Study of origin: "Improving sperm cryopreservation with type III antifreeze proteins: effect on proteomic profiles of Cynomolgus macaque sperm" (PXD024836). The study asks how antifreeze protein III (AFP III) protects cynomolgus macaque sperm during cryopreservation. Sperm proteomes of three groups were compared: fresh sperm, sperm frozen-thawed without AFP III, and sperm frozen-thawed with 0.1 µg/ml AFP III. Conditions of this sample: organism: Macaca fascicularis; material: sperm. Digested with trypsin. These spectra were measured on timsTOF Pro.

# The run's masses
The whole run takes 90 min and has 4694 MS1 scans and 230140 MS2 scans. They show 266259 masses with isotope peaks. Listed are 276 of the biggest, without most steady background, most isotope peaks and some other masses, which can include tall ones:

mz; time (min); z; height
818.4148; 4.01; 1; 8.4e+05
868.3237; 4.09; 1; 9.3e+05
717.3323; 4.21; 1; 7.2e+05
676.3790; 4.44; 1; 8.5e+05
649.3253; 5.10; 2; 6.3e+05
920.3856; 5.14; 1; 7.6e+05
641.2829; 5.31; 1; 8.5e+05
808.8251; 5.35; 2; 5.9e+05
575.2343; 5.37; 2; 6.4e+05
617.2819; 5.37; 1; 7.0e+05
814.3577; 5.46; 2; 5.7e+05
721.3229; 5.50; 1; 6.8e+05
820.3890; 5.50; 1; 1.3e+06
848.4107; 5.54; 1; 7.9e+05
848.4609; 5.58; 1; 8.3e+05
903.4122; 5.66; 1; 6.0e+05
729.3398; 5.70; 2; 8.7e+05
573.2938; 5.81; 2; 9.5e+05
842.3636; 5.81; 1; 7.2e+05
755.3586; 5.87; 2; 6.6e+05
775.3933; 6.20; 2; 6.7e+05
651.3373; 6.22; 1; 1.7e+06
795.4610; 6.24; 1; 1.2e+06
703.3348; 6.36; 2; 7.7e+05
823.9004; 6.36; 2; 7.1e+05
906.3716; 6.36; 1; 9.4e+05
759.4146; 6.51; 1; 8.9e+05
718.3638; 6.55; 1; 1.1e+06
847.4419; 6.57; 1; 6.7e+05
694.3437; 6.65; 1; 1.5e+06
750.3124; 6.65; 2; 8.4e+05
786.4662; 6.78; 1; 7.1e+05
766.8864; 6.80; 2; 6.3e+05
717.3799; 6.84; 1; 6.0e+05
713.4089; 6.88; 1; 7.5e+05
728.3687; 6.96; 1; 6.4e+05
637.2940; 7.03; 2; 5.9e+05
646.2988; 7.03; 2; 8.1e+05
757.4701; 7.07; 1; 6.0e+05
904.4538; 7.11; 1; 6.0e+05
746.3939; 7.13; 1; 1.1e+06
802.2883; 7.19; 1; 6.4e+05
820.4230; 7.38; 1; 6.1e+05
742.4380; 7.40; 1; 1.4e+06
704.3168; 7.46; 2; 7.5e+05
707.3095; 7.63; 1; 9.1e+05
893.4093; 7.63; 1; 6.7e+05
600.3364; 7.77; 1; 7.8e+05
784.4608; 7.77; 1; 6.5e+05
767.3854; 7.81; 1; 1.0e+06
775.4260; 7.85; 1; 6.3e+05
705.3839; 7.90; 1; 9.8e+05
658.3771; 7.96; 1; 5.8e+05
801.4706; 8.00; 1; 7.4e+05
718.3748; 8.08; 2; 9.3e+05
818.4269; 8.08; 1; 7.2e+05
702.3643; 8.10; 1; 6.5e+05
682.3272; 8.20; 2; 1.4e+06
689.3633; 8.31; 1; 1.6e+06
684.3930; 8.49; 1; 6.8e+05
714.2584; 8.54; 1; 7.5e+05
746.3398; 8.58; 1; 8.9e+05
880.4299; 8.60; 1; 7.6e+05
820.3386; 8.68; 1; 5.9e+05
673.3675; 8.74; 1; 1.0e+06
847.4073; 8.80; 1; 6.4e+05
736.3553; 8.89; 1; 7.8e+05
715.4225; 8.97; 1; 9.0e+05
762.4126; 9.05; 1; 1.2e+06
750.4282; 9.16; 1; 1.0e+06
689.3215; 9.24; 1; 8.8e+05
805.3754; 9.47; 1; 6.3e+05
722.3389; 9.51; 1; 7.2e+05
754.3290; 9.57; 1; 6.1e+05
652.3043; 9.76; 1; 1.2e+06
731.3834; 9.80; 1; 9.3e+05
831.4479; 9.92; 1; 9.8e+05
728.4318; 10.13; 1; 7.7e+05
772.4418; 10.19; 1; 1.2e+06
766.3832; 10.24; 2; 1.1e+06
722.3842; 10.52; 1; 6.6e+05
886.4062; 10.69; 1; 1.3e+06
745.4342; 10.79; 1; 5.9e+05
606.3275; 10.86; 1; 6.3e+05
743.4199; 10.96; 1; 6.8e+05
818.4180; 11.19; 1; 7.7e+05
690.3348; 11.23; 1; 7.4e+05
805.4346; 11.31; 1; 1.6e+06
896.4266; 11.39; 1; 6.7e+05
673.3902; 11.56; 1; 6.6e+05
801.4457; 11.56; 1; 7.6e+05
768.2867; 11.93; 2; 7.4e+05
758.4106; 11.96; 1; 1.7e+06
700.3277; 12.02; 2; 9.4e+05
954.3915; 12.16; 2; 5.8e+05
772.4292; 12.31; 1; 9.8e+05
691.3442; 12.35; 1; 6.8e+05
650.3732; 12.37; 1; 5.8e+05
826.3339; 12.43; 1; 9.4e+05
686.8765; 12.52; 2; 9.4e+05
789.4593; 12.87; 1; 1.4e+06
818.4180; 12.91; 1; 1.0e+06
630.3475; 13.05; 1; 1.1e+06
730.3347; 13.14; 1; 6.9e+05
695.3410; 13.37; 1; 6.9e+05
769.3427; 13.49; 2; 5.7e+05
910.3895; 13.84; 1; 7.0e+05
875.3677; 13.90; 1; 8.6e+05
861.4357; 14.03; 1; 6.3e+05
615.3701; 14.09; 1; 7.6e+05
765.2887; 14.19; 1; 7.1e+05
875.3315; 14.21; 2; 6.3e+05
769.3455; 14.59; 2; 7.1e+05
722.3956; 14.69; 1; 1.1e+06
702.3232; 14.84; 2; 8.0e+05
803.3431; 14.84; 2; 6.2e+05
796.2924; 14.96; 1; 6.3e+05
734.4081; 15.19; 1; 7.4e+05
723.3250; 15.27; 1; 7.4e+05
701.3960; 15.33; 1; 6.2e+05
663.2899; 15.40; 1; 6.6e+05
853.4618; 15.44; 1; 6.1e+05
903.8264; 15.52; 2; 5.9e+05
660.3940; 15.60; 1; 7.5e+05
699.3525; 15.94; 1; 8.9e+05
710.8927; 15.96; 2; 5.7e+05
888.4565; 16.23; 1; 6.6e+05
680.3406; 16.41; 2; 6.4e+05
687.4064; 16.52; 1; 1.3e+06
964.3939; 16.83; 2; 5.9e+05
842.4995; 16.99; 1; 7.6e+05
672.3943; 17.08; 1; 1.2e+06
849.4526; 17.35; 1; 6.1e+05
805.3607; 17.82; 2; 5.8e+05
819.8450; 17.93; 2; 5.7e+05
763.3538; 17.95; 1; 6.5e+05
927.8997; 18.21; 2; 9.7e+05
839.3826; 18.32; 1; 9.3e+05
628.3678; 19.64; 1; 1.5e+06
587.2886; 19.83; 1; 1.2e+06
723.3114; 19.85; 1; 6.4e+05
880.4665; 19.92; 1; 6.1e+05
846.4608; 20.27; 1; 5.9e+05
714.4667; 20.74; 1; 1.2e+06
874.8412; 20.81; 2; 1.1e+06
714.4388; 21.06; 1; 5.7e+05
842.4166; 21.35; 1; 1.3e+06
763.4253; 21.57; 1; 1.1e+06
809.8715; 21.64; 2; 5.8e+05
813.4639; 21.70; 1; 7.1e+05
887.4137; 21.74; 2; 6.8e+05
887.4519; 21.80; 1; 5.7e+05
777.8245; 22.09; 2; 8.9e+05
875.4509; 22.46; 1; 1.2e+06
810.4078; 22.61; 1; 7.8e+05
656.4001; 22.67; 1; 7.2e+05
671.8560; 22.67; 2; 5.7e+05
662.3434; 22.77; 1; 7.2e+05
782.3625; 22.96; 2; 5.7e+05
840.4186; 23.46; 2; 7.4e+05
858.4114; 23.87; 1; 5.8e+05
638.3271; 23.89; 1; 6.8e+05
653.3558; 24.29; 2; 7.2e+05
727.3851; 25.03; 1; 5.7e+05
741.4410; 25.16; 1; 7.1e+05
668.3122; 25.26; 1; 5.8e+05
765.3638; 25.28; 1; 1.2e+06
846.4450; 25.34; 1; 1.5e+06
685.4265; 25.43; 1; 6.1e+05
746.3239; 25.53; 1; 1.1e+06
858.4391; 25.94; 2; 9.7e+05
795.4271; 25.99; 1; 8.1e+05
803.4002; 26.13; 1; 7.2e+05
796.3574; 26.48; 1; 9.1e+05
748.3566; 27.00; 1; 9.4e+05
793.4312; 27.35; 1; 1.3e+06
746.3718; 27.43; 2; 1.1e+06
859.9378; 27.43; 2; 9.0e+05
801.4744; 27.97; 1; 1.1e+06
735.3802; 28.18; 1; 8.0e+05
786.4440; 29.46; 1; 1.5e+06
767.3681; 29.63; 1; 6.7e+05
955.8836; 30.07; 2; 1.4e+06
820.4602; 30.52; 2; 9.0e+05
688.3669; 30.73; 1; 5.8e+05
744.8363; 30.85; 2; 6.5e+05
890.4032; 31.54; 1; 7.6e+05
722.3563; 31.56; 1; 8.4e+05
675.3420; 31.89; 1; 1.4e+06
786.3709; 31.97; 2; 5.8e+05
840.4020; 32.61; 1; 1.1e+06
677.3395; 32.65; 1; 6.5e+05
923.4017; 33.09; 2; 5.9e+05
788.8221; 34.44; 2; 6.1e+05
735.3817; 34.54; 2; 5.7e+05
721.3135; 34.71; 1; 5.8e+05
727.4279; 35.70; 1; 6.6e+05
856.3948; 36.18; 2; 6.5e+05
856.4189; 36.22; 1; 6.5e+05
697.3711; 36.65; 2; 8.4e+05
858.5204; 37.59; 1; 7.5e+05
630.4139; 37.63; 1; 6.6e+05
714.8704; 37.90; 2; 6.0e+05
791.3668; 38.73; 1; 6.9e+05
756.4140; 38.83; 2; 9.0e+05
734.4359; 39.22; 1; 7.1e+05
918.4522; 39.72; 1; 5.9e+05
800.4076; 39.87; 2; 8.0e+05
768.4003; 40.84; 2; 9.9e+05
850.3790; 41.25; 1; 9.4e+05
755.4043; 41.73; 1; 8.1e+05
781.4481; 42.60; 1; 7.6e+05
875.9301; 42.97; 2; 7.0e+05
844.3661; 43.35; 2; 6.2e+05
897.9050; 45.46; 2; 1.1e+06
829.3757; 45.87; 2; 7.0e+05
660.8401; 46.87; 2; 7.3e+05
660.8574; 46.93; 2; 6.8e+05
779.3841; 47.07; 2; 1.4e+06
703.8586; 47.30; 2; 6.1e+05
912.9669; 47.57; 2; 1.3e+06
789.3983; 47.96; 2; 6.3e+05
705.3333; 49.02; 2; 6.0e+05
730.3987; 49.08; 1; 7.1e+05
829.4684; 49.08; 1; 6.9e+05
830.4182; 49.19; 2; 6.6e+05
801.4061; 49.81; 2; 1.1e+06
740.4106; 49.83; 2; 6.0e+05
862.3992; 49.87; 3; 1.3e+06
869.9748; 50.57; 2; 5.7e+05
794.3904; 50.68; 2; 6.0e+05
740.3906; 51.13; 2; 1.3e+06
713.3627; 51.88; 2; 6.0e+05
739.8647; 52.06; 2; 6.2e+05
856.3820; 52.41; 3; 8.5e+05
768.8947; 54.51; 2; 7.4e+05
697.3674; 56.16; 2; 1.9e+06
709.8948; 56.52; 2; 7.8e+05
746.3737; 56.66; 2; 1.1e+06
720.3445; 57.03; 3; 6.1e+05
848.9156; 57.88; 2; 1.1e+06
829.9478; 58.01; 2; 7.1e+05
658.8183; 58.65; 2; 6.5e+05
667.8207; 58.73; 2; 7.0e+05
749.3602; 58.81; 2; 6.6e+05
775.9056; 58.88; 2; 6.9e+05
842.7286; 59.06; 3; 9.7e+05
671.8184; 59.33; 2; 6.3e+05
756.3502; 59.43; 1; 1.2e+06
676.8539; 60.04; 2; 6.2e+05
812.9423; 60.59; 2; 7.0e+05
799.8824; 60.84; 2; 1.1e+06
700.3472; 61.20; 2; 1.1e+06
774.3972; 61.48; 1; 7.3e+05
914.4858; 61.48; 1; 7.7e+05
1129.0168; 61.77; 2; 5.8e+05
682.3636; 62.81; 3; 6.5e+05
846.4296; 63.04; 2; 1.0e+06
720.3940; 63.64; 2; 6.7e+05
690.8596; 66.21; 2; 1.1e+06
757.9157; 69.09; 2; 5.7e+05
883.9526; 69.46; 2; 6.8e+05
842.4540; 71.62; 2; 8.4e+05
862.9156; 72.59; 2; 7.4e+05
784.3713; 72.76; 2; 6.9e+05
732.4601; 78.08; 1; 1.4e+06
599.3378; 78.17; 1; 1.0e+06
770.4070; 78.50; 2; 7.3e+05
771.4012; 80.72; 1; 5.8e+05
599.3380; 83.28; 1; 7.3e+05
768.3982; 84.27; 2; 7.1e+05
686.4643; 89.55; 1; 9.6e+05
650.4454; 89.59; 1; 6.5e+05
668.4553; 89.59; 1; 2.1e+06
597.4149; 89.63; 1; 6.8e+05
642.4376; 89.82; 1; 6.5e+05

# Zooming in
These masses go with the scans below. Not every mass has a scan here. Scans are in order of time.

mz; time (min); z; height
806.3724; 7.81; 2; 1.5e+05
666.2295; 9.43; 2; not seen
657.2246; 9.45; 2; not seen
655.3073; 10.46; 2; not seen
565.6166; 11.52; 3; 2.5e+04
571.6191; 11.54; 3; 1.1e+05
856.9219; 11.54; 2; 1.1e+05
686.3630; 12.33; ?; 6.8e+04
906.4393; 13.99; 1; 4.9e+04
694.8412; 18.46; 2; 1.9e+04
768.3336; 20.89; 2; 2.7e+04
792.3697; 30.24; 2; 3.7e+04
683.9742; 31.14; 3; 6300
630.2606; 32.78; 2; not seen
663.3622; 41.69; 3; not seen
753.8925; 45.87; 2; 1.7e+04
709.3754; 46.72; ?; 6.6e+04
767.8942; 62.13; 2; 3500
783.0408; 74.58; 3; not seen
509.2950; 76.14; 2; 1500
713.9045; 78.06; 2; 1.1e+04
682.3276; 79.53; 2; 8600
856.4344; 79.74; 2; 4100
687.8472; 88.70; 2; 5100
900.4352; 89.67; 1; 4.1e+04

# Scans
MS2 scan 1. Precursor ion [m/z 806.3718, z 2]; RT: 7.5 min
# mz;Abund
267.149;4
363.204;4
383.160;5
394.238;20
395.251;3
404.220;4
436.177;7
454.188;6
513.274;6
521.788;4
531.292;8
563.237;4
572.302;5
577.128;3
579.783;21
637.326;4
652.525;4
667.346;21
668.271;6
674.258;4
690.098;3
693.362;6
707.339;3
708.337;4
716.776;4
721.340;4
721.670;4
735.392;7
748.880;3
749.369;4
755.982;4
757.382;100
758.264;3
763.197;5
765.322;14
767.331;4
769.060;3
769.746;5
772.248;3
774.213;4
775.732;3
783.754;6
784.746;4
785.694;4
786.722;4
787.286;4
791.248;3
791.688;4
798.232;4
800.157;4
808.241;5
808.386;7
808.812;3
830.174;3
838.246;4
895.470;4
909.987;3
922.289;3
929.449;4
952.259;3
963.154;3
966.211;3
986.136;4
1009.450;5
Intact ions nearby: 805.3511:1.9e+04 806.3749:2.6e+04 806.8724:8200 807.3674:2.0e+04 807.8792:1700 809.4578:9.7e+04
Suggested sequence: unidentified

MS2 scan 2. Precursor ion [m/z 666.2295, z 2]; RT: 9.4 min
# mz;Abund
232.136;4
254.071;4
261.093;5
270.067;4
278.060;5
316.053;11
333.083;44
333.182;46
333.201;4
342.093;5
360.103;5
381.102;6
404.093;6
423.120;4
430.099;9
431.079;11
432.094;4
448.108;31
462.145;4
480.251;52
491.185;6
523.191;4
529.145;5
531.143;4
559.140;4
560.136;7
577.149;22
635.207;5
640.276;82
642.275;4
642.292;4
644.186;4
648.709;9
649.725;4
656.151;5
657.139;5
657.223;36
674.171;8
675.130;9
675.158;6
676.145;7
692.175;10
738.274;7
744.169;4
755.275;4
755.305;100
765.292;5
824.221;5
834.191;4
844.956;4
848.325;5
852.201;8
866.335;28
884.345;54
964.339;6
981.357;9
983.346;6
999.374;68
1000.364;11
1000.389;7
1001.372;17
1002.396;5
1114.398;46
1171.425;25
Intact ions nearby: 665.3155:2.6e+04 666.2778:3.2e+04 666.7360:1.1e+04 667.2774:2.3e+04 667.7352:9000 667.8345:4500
Suggested sequence: C[+57.0215]GDDEDC[+57.0215]FTGR
Estimated confidence: confident, 99%
Matched peaks: 232.136 = y2, 333.083 = b3, 333.182 = y3, 430.099 = b4-18, 448.108 = b4, 480.251 = y4, 491.185 = y8-18^2, 559.140 = b5-18, 577.149 = b5, 640.276 = y5, 657.223 = prec-18^2, 674.171 = b6-18, 692.175 = b6, 738.274 = y6-17, 755.305 = y6, 834.191 = b7-18, 852.201 = b7, 866.335 = y7-18, 884.345 = y7, 981.357 = y8-18, 999.374 = y8, 1114.398 = y9, 1171.425 = y10

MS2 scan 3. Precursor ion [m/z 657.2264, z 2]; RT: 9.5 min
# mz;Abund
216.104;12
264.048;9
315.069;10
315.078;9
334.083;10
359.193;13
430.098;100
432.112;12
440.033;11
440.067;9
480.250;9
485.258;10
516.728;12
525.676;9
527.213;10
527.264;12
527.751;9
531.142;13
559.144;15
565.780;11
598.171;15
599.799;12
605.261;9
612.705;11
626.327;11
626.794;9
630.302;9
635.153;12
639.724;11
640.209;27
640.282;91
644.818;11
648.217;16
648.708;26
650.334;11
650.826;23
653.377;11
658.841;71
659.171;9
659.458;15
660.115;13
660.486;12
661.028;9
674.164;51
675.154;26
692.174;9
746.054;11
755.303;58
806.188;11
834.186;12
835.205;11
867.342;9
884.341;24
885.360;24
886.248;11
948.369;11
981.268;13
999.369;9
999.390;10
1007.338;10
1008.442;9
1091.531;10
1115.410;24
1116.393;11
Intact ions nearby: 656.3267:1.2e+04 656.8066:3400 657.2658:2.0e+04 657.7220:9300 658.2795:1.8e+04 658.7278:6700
Relative to scan 2, the neutral mass is about 18.01 Da lighter. Shared peaks include scan 2's y4, y5, y6, y7 and y8. Moved by the same mass: that scan's b3 to 315.078, b4 to 430.098, b5 to 559.144, b6 to 674.164, b7 to 834.186.
Suggested sequence: C[+57.0215]GD[-18.0106]DEDC[+57.0215]FTGR
Estimated confidence: probable, 85%
Matched peaks: 315.078 = b3, 430.098 = b4, 480.250 = y4, 531.142 = a5, 559.144 = b5, 640.282 = y5, 648.217 = prec-18^2, 648.708 = prec-17^2, 674.164 = b6, 755.303 = y6, 834.186 = b7, 867.342 = y7-17, 884.341 = y7, 981.268 = b8, 999.390 = y8

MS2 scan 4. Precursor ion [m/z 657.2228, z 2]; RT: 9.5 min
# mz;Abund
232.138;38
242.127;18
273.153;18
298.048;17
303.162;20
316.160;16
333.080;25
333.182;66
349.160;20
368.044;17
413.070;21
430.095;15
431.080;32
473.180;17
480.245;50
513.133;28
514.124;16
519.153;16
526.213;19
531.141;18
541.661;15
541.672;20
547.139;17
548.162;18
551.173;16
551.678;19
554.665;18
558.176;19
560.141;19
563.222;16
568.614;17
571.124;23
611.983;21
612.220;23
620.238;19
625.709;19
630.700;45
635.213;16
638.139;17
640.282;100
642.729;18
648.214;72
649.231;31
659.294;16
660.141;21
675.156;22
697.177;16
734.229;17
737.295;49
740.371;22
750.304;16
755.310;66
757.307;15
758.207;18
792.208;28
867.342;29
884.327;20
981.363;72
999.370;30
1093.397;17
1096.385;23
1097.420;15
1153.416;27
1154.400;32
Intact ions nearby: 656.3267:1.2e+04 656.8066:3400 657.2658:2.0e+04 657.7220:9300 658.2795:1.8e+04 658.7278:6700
Suggested sequence: C[+57.0215]GDD[-18.0106]EDC[+57.0215]FTGR
Estimated confidence: possible, 50%
Close rivals: C[+57.0215]GDDED[-18.0106]C[+57.0215]FTGR [unlikely, 25%]; C[+57.0215]GDDE[-18.0106]DC[+57.0215]FTGR [unlikely, 15%]
Matched peaks, assuming the first: 232.138 = y2, 316.160 = y3-17, 333.080 = b3, 333.182 = y3, 430.095 = b4, 480.245 = y4, 640.282 = y5, 648.214 = prec-18^2, 737.295 = y6-18, 755.310 = y6, 867.342 = y7-17, 981.363 = y8, 1096.385 = y9, 1153.416 = y10

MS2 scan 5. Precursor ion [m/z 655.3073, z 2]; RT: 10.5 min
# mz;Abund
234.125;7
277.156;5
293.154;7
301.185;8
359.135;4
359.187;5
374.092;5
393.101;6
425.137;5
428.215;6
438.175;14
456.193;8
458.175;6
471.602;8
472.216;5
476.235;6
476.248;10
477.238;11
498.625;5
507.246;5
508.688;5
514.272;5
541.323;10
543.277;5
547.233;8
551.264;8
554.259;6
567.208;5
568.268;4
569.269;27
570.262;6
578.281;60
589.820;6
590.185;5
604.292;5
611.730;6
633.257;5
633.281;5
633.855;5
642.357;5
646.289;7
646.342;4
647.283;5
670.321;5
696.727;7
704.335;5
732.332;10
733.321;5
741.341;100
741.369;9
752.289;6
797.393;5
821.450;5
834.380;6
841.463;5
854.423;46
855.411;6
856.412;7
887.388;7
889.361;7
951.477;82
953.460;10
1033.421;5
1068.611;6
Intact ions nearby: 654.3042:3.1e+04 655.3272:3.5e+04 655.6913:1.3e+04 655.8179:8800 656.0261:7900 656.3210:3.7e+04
Suggested sequence: C[+39.9949]SKPLYTNTSR
Estimated confidence: likely, 70%
Matched peaks: 359.135 = b3, 438.175 = b4-18, 456.193 = b4, 476.248 = y8^2, 477.238 = y4, 551.264 = b5-18, 568.268 = b10^2, 569.269 = b5, 578.281 = y5, 704.335 = a6, 732.332 = b6, 741.341 = y6, 854.423 = y7, 951.477 = y8

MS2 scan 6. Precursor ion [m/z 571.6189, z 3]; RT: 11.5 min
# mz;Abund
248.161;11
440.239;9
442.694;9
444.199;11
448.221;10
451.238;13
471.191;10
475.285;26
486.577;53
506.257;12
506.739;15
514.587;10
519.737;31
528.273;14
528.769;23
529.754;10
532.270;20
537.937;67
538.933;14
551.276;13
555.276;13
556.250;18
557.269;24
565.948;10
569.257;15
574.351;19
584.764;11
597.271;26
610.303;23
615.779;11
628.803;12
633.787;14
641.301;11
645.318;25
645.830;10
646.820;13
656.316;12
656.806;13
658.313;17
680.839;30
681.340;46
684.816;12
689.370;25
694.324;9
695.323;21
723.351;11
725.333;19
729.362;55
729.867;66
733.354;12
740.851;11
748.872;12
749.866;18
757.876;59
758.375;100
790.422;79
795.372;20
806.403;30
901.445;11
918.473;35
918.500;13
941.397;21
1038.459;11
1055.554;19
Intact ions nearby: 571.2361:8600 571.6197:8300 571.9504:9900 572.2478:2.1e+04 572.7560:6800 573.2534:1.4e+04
Suggested sequence: TPGPAAYHQTDVQVTK
Estimated confidence: confident, 99%
Matched peaks: 248.161 = y2, 451.238 = y8-17^2, 475.285 = y4, 486.577 = y13^3, 528.273 = y9^2, 537.937 = y15^3, 557.269 = internal PGPAAY, 565.948 = prec-17^3, 574.351 = y5, 645.318 = y11^2, 658.313 = b7, 680.839 = y12^2, 681.340 = y12^2 isotope, 689.370 = y6, 729.362 = y13^2, 729.867 = y13^2 isotope, 733.354 = b14^2, 748.872 = y14-18^2, 757.876 = y14^2, 758.375 = y14^2 isotope, 790.422 = y7, 795.372 = b8, 806.403 = y15^2, 901.445 = y8-17, 918.500 = y8, 1055.554 = y9

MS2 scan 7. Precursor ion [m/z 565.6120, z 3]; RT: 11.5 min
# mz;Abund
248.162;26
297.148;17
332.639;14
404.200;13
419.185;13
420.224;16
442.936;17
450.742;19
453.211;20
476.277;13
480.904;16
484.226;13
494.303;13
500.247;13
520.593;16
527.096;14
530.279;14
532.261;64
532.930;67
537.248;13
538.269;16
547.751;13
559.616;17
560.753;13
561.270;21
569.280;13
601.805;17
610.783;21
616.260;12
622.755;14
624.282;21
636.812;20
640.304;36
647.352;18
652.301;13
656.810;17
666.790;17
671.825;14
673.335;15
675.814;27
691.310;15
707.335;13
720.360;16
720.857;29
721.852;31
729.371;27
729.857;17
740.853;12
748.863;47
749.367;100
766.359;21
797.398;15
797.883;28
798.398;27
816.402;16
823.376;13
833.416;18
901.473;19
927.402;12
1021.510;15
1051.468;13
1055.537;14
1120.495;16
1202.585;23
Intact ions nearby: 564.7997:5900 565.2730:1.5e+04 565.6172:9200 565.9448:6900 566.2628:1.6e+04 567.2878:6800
Suggested sequence: unidentified

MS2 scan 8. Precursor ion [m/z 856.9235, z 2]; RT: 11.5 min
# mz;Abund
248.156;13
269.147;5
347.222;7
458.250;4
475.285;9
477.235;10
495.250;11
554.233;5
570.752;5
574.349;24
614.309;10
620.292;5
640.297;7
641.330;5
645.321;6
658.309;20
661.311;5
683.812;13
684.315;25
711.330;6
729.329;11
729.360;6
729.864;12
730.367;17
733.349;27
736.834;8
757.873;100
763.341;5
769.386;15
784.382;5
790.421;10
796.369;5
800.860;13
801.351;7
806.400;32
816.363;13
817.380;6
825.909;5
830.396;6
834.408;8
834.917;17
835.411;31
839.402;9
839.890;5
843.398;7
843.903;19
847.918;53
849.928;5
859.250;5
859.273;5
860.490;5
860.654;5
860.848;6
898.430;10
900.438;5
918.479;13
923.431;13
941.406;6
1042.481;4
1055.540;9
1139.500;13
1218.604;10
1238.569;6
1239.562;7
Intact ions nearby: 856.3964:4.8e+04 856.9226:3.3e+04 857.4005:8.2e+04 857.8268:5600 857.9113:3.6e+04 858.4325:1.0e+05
Same neutral mass as scan 6, in a different charge state and at about the same time. Shared peaks include that scan's y5, y7, y8, y9, y11^2, y13^2, y14^2 and y15^2.
Suggested sequence: TPGPAAYHQTDVQVTK
Estimated confidence: confident, 99%
Matched peaks: 248.156 = y2, 347.222 = y3, 458.250 = y4-17, 475.285 = y4, 477.235 = b6-18, 495.250 = b6, 574.349 = y5, 640.297 = b7-18, 645.321 = y11^2, 658.309 = b7, 683.812 = b13^2, 729.360 = y13^2, 733.349 = b14^2, 757.873 = y14^2, 790.421 = y7, 806.400 = y15^2, 847.918 = prec-18^2, 918.479 = y8, 923.431 = b9, 1055.540 = y9, 1139.500 = b11, 1218.604 = y10, 1238.569 = b12, 1239.562 = b12 isotope

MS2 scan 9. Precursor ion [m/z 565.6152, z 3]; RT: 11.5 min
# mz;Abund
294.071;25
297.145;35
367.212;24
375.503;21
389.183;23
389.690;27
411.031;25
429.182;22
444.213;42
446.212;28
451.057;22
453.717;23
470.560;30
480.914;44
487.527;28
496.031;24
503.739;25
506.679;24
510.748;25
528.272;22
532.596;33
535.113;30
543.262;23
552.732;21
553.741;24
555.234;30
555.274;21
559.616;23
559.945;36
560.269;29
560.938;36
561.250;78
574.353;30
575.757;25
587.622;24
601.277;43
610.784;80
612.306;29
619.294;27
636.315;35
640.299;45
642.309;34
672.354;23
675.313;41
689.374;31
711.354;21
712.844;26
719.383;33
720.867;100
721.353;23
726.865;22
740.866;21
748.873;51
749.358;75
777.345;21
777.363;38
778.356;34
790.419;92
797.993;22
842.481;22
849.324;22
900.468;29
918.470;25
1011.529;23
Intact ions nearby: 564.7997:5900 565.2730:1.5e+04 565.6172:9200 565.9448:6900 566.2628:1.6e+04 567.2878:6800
Suggested sequence: not identified

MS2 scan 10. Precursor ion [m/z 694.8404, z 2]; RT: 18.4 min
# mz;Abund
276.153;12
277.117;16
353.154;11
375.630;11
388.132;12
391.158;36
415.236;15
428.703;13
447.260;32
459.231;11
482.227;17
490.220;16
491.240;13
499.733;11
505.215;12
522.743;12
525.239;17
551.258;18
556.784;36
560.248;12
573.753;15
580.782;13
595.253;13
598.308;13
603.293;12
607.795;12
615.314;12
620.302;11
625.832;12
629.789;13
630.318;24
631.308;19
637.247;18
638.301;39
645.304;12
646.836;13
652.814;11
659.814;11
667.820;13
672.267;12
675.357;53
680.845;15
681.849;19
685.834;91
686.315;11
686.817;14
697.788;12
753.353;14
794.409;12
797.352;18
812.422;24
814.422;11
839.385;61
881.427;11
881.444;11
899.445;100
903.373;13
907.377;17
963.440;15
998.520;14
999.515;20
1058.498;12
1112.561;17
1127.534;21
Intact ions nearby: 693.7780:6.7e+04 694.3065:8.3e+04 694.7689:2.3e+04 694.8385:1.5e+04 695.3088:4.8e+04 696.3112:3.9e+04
Suggested sequence: EFNVSHTQALDK
Estimated confidence: confident, 99%
Matched peaks: 277.117 = b2, 391.158 = b3, 490.220 = b4, 556.784 = y10^2, 630.318 = y11^2, 675.357 = y6, 685.834 = prec-18^2, 686.315 = prec-17^2, 686.817 = prec-17^2 isotope, 794.409 = y7-18, 797.352 = b7-18, 812.422 = y7, 881.444 = y8-18, 899.445 = y8, 998.520 = y9, 1112.561 = y10, 1127.534 = b10

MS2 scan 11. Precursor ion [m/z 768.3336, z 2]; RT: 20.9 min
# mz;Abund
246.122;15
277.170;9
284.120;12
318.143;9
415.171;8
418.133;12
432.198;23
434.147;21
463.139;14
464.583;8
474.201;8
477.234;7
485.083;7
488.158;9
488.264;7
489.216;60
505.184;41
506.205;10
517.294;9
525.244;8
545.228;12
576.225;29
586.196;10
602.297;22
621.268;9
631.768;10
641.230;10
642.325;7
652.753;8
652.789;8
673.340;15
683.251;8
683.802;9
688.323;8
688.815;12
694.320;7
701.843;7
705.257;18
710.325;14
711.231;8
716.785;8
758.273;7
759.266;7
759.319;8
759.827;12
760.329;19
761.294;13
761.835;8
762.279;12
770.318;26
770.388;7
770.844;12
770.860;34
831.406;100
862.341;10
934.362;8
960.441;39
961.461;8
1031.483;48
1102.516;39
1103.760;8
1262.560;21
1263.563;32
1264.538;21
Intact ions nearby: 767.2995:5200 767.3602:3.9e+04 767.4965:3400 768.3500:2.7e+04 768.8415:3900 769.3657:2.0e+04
Suggested sequence: C[+57.0215]LC[+57.0215]AAEGTALGPC[+57.0215]R
Estimated confidence: confident, 99%
Matched peaks: 246.122 = a2, 415.171 = y3-17, 432.198 = y3, 434.147 = b3, 489.216 = y4, 505.184 = b4, 576.225 = b5, 602.297 = y5, 631.768 = y12^2, 673.340 = y6, 688.323 = y13^2, 705.257 = b6, 759.319 = prec-18^2, 759.827 = prec-17^2, 760.329 = prec-17^2 isotope, 762.279 = b7, 831.406 = y8, 934.362 = b9, 960.441 = y9, 1031.483 = y10, 1102.516 = y11, 1262.560 = y12

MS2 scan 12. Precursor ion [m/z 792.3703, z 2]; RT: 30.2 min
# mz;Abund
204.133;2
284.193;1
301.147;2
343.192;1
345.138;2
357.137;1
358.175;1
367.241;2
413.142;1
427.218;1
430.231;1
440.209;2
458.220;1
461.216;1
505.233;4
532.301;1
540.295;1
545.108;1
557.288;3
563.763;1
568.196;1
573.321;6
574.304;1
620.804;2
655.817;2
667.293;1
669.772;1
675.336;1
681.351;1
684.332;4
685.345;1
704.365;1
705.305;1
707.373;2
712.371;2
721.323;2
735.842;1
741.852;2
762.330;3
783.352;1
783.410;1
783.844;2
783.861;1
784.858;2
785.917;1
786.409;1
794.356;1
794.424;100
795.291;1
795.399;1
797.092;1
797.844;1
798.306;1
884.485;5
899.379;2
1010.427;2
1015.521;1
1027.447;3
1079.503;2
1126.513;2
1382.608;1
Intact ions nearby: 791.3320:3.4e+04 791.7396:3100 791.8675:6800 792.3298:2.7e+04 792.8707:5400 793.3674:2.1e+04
Suggested sequence: TDGALVQHQEWDGK
Estimated confidence: confident, 99%
Matched peaks: 204.133 = y2, 301.147 = y3-18, 345.138 = b4, 440.209 = b5-18, 458.220 = b5, 505.233 = y4, 557.288 = b6, 563.763 = y9^2, 655.817 = y11^2, 675.336 = y12-18^2, 684.332 = y12^2, 685.345 = b7, 741.852 = y13^2, 762.330 = y6, 783.352 = prec-18^2, 783.861 = prec-17^2, 899.379 = y7, 1010.427 = y8-17, 1027.447 = y8, 1079.503 = b10, 1126.513 = y9

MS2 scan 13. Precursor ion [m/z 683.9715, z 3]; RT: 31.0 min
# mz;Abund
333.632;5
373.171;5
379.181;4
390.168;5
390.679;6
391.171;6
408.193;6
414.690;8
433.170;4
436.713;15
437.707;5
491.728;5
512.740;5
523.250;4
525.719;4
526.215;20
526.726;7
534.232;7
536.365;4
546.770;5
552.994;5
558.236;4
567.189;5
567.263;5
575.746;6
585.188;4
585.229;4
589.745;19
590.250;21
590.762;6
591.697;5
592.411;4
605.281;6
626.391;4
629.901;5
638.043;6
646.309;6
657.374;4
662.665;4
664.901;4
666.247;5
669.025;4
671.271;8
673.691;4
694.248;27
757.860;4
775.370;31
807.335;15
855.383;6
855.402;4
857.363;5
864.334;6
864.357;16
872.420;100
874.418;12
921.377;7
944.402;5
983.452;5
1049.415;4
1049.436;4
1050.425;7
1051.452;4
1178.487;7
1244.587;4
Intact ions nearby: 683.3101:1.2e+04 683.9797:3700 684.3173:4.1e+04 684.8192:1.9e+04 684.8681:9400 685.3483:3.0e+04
Suggested sequence: HC[+57.0215]HC[+57.0215]VLGWQPPTC[+57.0215]ELR
Estimated confidence: probable, 90%
Matched peaks: 379.181 = y6-18^2, 436.713 = y7^2, 525.719 = b8^2, 585.229 = internal PPTC[+57.0215]E, 589.745 = b9^2, 590.250 = b9^2 isotope, 694.248 = b5, 775.370 = y6, 807.335 = b6, 855.402 = y7-17, 864.357 = b7, 872.420 = y7, 983.452 = y8-17, 1050.425 = b8, 1178.487 = b9

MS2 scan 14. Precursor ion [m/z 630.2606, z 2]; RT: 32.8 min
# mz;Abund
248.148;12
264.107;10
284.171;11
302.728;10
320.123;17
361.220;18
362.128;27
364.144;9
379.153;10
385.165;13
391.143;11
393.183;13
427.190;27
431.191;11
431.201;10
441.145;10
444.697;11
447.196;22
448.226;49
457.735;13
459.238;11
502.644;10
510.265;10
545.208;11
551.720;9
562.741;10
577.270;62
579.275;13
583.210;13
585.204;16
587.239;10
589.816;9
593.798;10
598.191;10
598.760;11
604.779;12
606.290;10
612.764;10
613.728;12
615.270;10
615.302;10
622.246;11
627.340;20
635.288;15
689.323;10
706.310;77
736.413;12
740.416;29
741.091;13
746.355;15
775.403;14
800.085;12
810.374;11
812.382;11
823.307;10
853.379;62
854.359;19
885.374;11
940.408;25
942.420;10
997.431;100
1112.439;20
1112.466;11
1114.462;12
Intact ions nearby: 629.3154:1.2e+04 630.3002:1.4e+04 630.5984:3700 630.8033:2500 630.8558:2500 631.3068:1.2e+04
Suggested sequence: FDGSFEELC[+57.0215]R
Estimated confidence: confident, 99%
Matched peaks: 320.123 = b3, 364.144 = internal SFE, 427.190 = y6^2, 431.201 = y3-17, 448.226 = y3, 577.270 = y4, 706.310 = y5, 853.379 = y6, 940.408 = y7, 997.431 = y8, 1112.466 = y9

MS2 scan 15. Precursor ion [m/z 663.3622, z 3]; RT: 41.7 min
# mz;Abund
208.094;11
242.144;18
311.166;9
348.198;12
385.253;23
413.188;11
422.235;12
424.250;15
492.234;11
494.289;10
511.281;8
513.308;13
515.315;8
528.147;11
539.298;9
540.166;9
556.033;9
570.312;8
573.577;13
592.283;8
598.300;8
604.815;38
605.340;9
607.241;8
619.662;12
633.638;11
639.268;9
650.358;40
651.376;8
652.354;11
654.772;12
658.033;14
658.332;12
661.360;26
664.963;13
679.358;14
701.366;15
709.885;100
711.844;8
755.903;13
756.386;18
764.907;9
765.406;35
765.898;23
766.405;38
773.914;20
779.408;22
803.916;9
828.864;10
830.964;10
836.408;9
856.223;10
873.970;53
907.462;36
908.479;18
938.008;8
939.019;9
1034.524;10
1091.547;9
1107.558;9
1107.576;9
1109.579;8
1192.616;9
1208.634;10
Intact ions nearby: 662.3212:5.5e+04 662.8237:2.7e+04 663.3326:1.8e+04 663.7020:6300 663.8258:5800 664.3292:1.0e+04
Suggested sequence: LQSIQPLTSLQEHQLPR
Estimated confidence: confident, 99%
Matched peaks: 242.144 = b2, 311.166 = b3-18, 385.253 = y3, 424.250 = b4-18, 513.308 = y4, 570.312 = b5, 604.815 = y10^2, 650.358 = y5, 652.354 = y11-18^2, 661.360 = y11^2, 701.366 = y12-17^2, 709.885 = y12^2, 764.907 = y13-18^2, 765.406 = y13-17^2, 773.914 = y13^2, 779.408 = y6, 873.970 = y15^2, 907.462 = y7, 938.008 = y16^2, 1107.576 = y9, 1208.634 = y10

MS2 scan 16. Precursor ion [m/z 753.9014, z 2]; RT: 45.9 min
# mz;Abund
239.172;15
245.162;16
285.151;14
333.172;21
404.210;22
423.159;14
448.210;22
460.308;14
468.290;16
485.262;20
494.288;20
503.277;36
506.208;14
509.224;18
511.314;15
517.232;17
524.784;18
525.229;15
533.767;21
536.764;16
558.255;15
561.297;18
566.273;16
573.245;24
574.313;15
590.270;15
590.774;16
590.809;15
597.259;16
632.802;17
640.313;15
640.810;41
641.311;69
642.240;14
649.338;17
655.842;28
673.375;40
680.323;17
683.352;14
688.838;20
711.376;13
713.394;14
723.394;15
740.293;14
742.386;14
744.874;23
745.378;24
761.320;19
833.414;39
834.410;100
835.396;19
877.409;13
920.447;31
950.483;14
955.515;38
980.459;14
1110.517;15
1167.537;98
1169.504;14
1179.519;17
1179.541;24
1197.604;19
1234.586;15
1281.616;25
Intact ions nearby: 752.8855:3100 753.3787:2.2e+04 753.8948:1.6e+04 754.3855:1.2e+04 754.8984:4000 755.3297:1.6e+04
Suggested sequence: ILLGNYC[+57.0215]VAVADAK
Estimated confidence: probable, 90%
Matched peaks: 285.151 = internal LGN, 333.172 = y3, 404.210 = y4, 485.262 = y5-18, 494.288 = b5-17, 503.277 = y5, 511.314 = b5, 574.313 = y6, 640.810 = y12^2, 673.375 = y7, 688.838 = y13-17^2, 745.378 = prec-17^2, 833.414 = y8, 834.410 = b7, 1110.517 = y10, 1167.537 = y11

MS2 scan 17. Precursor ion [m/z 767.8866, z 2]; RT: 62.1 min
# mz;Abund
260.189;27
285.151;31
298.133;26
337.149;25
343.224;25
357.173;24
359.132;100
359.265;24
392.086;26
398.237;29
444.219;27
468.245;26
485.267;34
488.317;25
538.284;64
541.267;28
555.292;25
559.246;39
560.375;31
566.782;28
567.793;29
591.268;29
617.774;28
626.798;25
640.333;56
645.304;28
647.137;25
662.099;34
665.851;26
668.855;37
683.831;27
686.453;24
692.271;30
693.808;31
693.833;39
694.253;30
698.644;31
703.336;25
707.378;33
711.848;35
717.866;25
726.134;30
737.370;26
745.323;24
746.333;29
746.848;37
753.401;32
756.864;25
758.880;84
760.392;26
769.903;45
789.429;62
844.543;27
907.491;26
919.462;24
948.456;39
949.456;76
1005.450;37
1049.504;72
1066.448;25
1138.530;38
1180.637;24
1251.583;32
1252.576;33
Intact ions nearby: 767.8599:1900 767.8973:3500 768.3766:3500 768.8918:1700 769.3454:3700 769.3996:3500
Suggested sequence: LGLNSTC[+57.0215]DDSILVK
Estimated confidence: probable, 85%
Matched peaks: 359.265 = y3, 398.237 = b4, 468.245 = b5-17, 485.267 = b5, 617.774 = y11-17^2, 746.333 = b7, 758.880 = prec-18^2, 789.429 = y7, 949.456 = y8, 1251.583 = y11, 1252.576 = y11 isotope

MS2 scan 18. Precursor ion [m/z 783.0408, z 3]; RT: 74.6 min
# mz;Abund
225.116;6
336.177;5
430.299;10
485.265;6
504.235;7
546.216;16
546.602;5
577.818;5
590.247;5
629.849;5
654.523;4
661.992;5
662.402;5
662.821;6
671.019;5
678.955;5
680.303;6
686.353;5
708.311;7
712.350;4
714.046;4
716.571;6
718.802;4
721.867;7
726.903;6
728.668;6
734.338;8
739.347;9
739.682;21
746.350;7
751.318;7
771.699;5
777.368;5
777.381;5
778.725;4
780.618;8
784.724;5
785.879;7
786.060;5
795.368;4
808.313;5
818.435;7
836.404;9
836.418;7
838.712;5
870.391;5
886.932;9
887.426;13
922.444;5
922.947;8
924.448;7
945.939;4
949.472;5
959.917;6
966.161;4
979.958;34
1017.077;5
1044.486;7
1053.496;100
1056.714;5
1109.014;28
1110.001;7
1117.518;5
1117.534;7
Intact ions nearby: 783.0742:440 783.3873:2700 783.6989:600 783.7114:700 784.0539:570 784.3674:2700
Suggested sequence: IQFDATTEQLNHMMQELVAK
Estimated confidence: confident, 99%
Matched peaks: 430.299 = y4, 504.235 = b4, 712.350 = y12-18^2, 777.381 = b7, 785.879 = y13^2, 818.435 = y7, 836.418 = y14^2, 886.932 = y15^2, 887.426 = y15^2 isotope, 922.444 = y16^2, 922.947 = y16^2 isotope, 949.472 = y8, 979.958 = y17^2, 1044.486 = y18-18^2, 1053.496 = y18^2, 1109.014 = y19-17^2, 1117.534 = y19^2

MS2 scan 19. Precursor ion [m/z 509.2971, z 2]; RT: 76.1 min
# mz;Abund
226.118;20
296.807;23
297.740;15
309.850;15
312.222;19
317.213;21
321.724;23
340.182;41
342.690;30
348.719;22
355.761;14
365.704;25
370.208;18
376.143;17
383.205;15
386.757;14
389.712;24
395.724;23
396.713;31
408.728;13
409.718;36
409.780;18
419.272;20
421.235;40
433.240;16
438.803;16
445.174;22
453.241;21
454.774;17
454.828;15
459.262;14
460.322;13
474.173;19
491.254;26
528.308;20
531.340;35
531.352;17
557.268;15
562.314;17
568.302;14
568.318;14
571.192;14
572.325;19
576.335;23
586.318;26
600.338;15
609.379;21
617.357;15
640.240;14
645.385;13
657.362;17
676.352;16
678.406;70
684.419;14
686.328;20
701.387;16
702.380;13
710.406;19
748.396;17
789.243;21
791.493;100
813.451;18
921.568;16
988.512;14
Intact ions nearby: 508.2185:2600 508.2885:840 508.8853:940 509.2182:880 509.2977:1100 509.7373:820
Suggested sequence: PELFLTAVK
Estimated confidence: probable, 95%
Matched peaks: 317.213 = y3, 340.182 = b3, 433.240 = internal FLTA, 531.352 = y5, 600.338 = b5, 678.406 = y6, 701.387 = b6, 791.493 = y7

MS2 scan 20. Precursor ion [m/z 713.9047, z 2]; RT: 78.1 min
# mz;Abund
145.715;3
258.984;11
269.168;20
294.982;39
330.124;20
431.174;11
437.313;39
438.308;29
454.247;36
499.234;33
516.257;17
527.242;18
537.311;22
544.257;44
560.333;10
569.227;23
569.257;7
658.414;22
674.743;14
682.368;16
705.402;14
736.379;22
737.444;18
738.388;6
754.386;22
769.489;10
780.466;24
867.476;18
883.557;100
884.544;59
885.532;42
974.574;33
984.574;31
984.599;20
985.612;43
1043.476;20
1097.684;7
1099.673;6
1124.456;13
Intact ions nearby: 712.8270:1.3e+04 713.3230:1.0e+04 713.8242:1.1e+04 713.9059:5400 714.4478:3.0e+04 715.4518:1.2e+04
Suggested sequence: AEELTPLILATQK
Estimated confidence: likely, 70%
Matched peaks: 330.124 = b3, 544.257 = b5, 560.333 = y5, 705.402 = prec-17^2, 736.379 = b7-18, 754.386 = b7, 769.489 = y7-17, 867.476 = b8, 883.557 = y8, 984.599 = y9, 1097.684 = y10

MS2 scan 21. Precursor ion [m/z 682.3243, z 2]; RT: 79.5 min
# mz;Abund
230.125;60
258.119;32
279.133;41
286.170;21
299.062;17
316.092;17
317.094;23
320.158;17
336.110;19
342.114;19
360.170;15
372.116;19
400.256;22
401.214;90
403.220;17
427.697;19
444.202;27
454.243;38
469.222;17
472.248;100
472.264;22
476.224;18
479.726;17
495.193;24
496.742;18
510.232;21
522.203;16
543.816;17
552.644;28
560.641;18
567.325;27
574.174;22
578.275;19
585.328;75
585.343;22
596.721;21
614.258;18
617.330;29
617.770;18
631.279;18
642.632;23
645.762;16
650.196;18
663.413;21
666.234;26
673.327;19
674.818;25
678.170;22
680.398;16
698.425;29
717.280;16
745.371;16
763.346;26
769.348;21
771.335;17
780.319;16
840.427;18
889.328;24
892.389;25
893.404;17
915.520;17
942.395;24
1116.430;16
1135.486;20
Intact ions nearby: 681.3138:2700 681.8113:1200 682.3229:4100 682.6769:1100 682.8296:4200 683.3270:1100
Suggested sequence: TLWAILDGTDQM
Estimated confidence: likely, 65%
Matched peaks: 401.214 = b3, 454.243 = b4-18, 472.248 = b4, 567.325 = b5-18, 585.343 = b5, 666.234 = y6, 673.327 = prec-18^2, 680.398 = b6-18, 698.425 = b6, 892.389 = y8

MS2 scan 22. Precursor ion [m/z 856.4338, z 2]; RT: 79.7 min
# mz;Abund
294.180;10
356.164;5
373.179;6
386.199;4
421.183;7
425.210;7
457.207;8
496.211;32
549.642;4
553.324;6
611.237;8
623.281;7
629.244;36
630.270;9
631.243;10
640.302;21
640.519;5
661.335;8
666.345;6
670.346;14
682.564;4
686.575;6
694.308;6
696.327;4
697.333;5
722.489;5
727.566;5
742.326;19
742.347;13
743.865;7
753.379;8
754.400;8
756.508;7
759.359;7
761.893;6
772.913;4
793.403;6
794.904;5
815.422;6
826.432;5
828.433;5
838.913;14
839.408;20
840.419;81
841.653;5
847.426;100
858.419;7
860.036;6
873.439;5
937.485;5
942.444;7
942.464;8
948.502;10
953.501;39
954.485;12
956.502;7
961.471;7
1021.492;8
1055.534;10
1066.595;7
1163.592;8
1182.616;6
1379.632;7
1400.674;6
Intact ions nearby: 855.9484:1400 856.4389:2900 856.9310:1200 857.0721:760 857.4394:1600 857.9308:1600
Suggested sequence: QPFTGDLLSLSQMFK
Estimated confidence: probable, 90%
Matched peaks: 294.180 = y2, 356.164 = b3-17, 373.179 = b3, 425.210 = y3, 457.207 = b4-17, 623.281 = y5-17, 629.244 = b6-17, 640.302 = y5, 661.335 = y12-18^2, 670.346 = y12^2, 742.347 = b7-17, 743.865 = y13^2, 753.379 = y6, 759.359 = b7, 840.419 = y7, 847.426 = prec-18^2, 942.464 = b9-17, 953.501 = y8, 1055.534 = b10-17, 1066.595 = y9, 1163.592 = y10-18, 1400.674 = b13-18

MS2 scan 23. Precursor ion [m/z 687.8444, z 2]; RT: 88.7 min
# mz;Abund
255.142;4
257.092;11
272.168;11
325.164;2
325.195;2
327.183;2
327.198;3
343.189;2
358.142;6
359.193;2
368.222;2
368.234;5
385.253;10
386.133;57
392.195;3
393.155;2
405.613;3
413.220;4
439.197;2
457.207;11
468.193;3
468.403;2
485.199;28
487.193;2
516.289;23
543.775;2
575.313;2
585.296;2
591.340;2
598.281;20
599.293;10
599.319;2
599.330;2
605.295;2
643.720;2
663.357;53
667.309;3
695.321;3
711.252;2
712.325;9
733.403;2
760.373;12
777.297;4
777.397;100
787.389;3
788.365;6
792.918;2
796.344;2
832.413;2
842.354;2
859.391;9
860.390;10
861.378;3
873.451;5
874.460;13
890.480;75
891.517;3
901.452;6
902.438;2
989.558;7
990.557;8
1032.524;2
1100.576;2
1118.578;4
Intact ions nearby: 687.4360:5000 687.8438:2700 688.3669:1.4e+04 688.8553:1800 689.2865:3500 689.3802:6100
Suggested sequence: C[+39.9949]LEVLNFMLPR
Estimated confidence: likely, 75%
Matched peaks: 255.142 = y2-17, 257.092 = b2, 272.168 = y2, 327.198 = internal VLN, 358.142 = a3, 368.222 = y3-17, 385.253 = y3, 386.133 = b3, 392.195 = internal FML, 393.155 = internal NFM, 457.207 = a4, 485.199 = b4, 516.289 = y4, 598.281 = b5, 663.357 = y5, 712.325 = b6, 760.373 = y6-17, 777.397 = y6, 859.391 = b7, 873.451 = y7-17, 890.480 = y7, 1100.576 = y9-18

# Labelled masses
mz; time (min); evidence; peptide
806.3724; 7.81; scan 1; unlabelled
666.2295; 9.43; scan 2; C[+57.0215]GDDEDC[+57.0215]FTGR
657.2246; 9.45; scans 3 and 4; C[+57.0215]GD[-18.0106]DEDC[+57.0215]FTGR
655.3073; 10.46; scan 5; C[+39.9949]SKPLYTNTSR (uncertain)
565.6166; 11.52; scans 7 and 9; unlabelled
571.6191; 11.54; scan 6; TPGPAAYHQTDVQVTK
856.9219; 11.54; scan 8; TPGPAAYHQTDVQVTK
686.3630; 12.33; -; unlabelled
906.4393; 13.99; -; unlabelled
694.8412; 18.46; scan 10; EFNVSHTQALDK
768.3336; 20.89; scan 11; C[+57.0215]LC[+57.0215]AAEGTALGPC[+57.0215]R
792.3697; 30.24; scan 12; TDGALVQHQEWDGK
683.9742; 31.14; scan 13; HC[+57.0215]HC[+57.0215]VLGWQPPTC[+57.0215]ELR
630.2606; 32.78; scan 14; FDGSFEELC[+57.0215]R
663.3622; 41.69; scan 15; LQSIQPLTSLQEHQLPR
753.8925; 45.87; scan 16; ILLGNYC[+57.0215]VAVADAK
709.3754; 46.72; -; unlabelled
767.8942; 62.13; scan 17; LGLNSTC[+57.0215]DDSILVK
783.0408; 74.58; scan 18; IQFDATTEQLNHMMQELVAK
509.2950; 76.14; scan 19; PELFLTAVK
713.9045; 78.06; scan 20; AEELTPLILATQK (uncertain)
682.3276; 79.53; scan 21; TLWAILDGTDQM (uncertain)
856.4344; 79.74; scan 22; QPFTGDLLSLSQMFK
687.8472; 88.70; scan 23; C[+39.9949]LEVLNFMLPR (uncertain)
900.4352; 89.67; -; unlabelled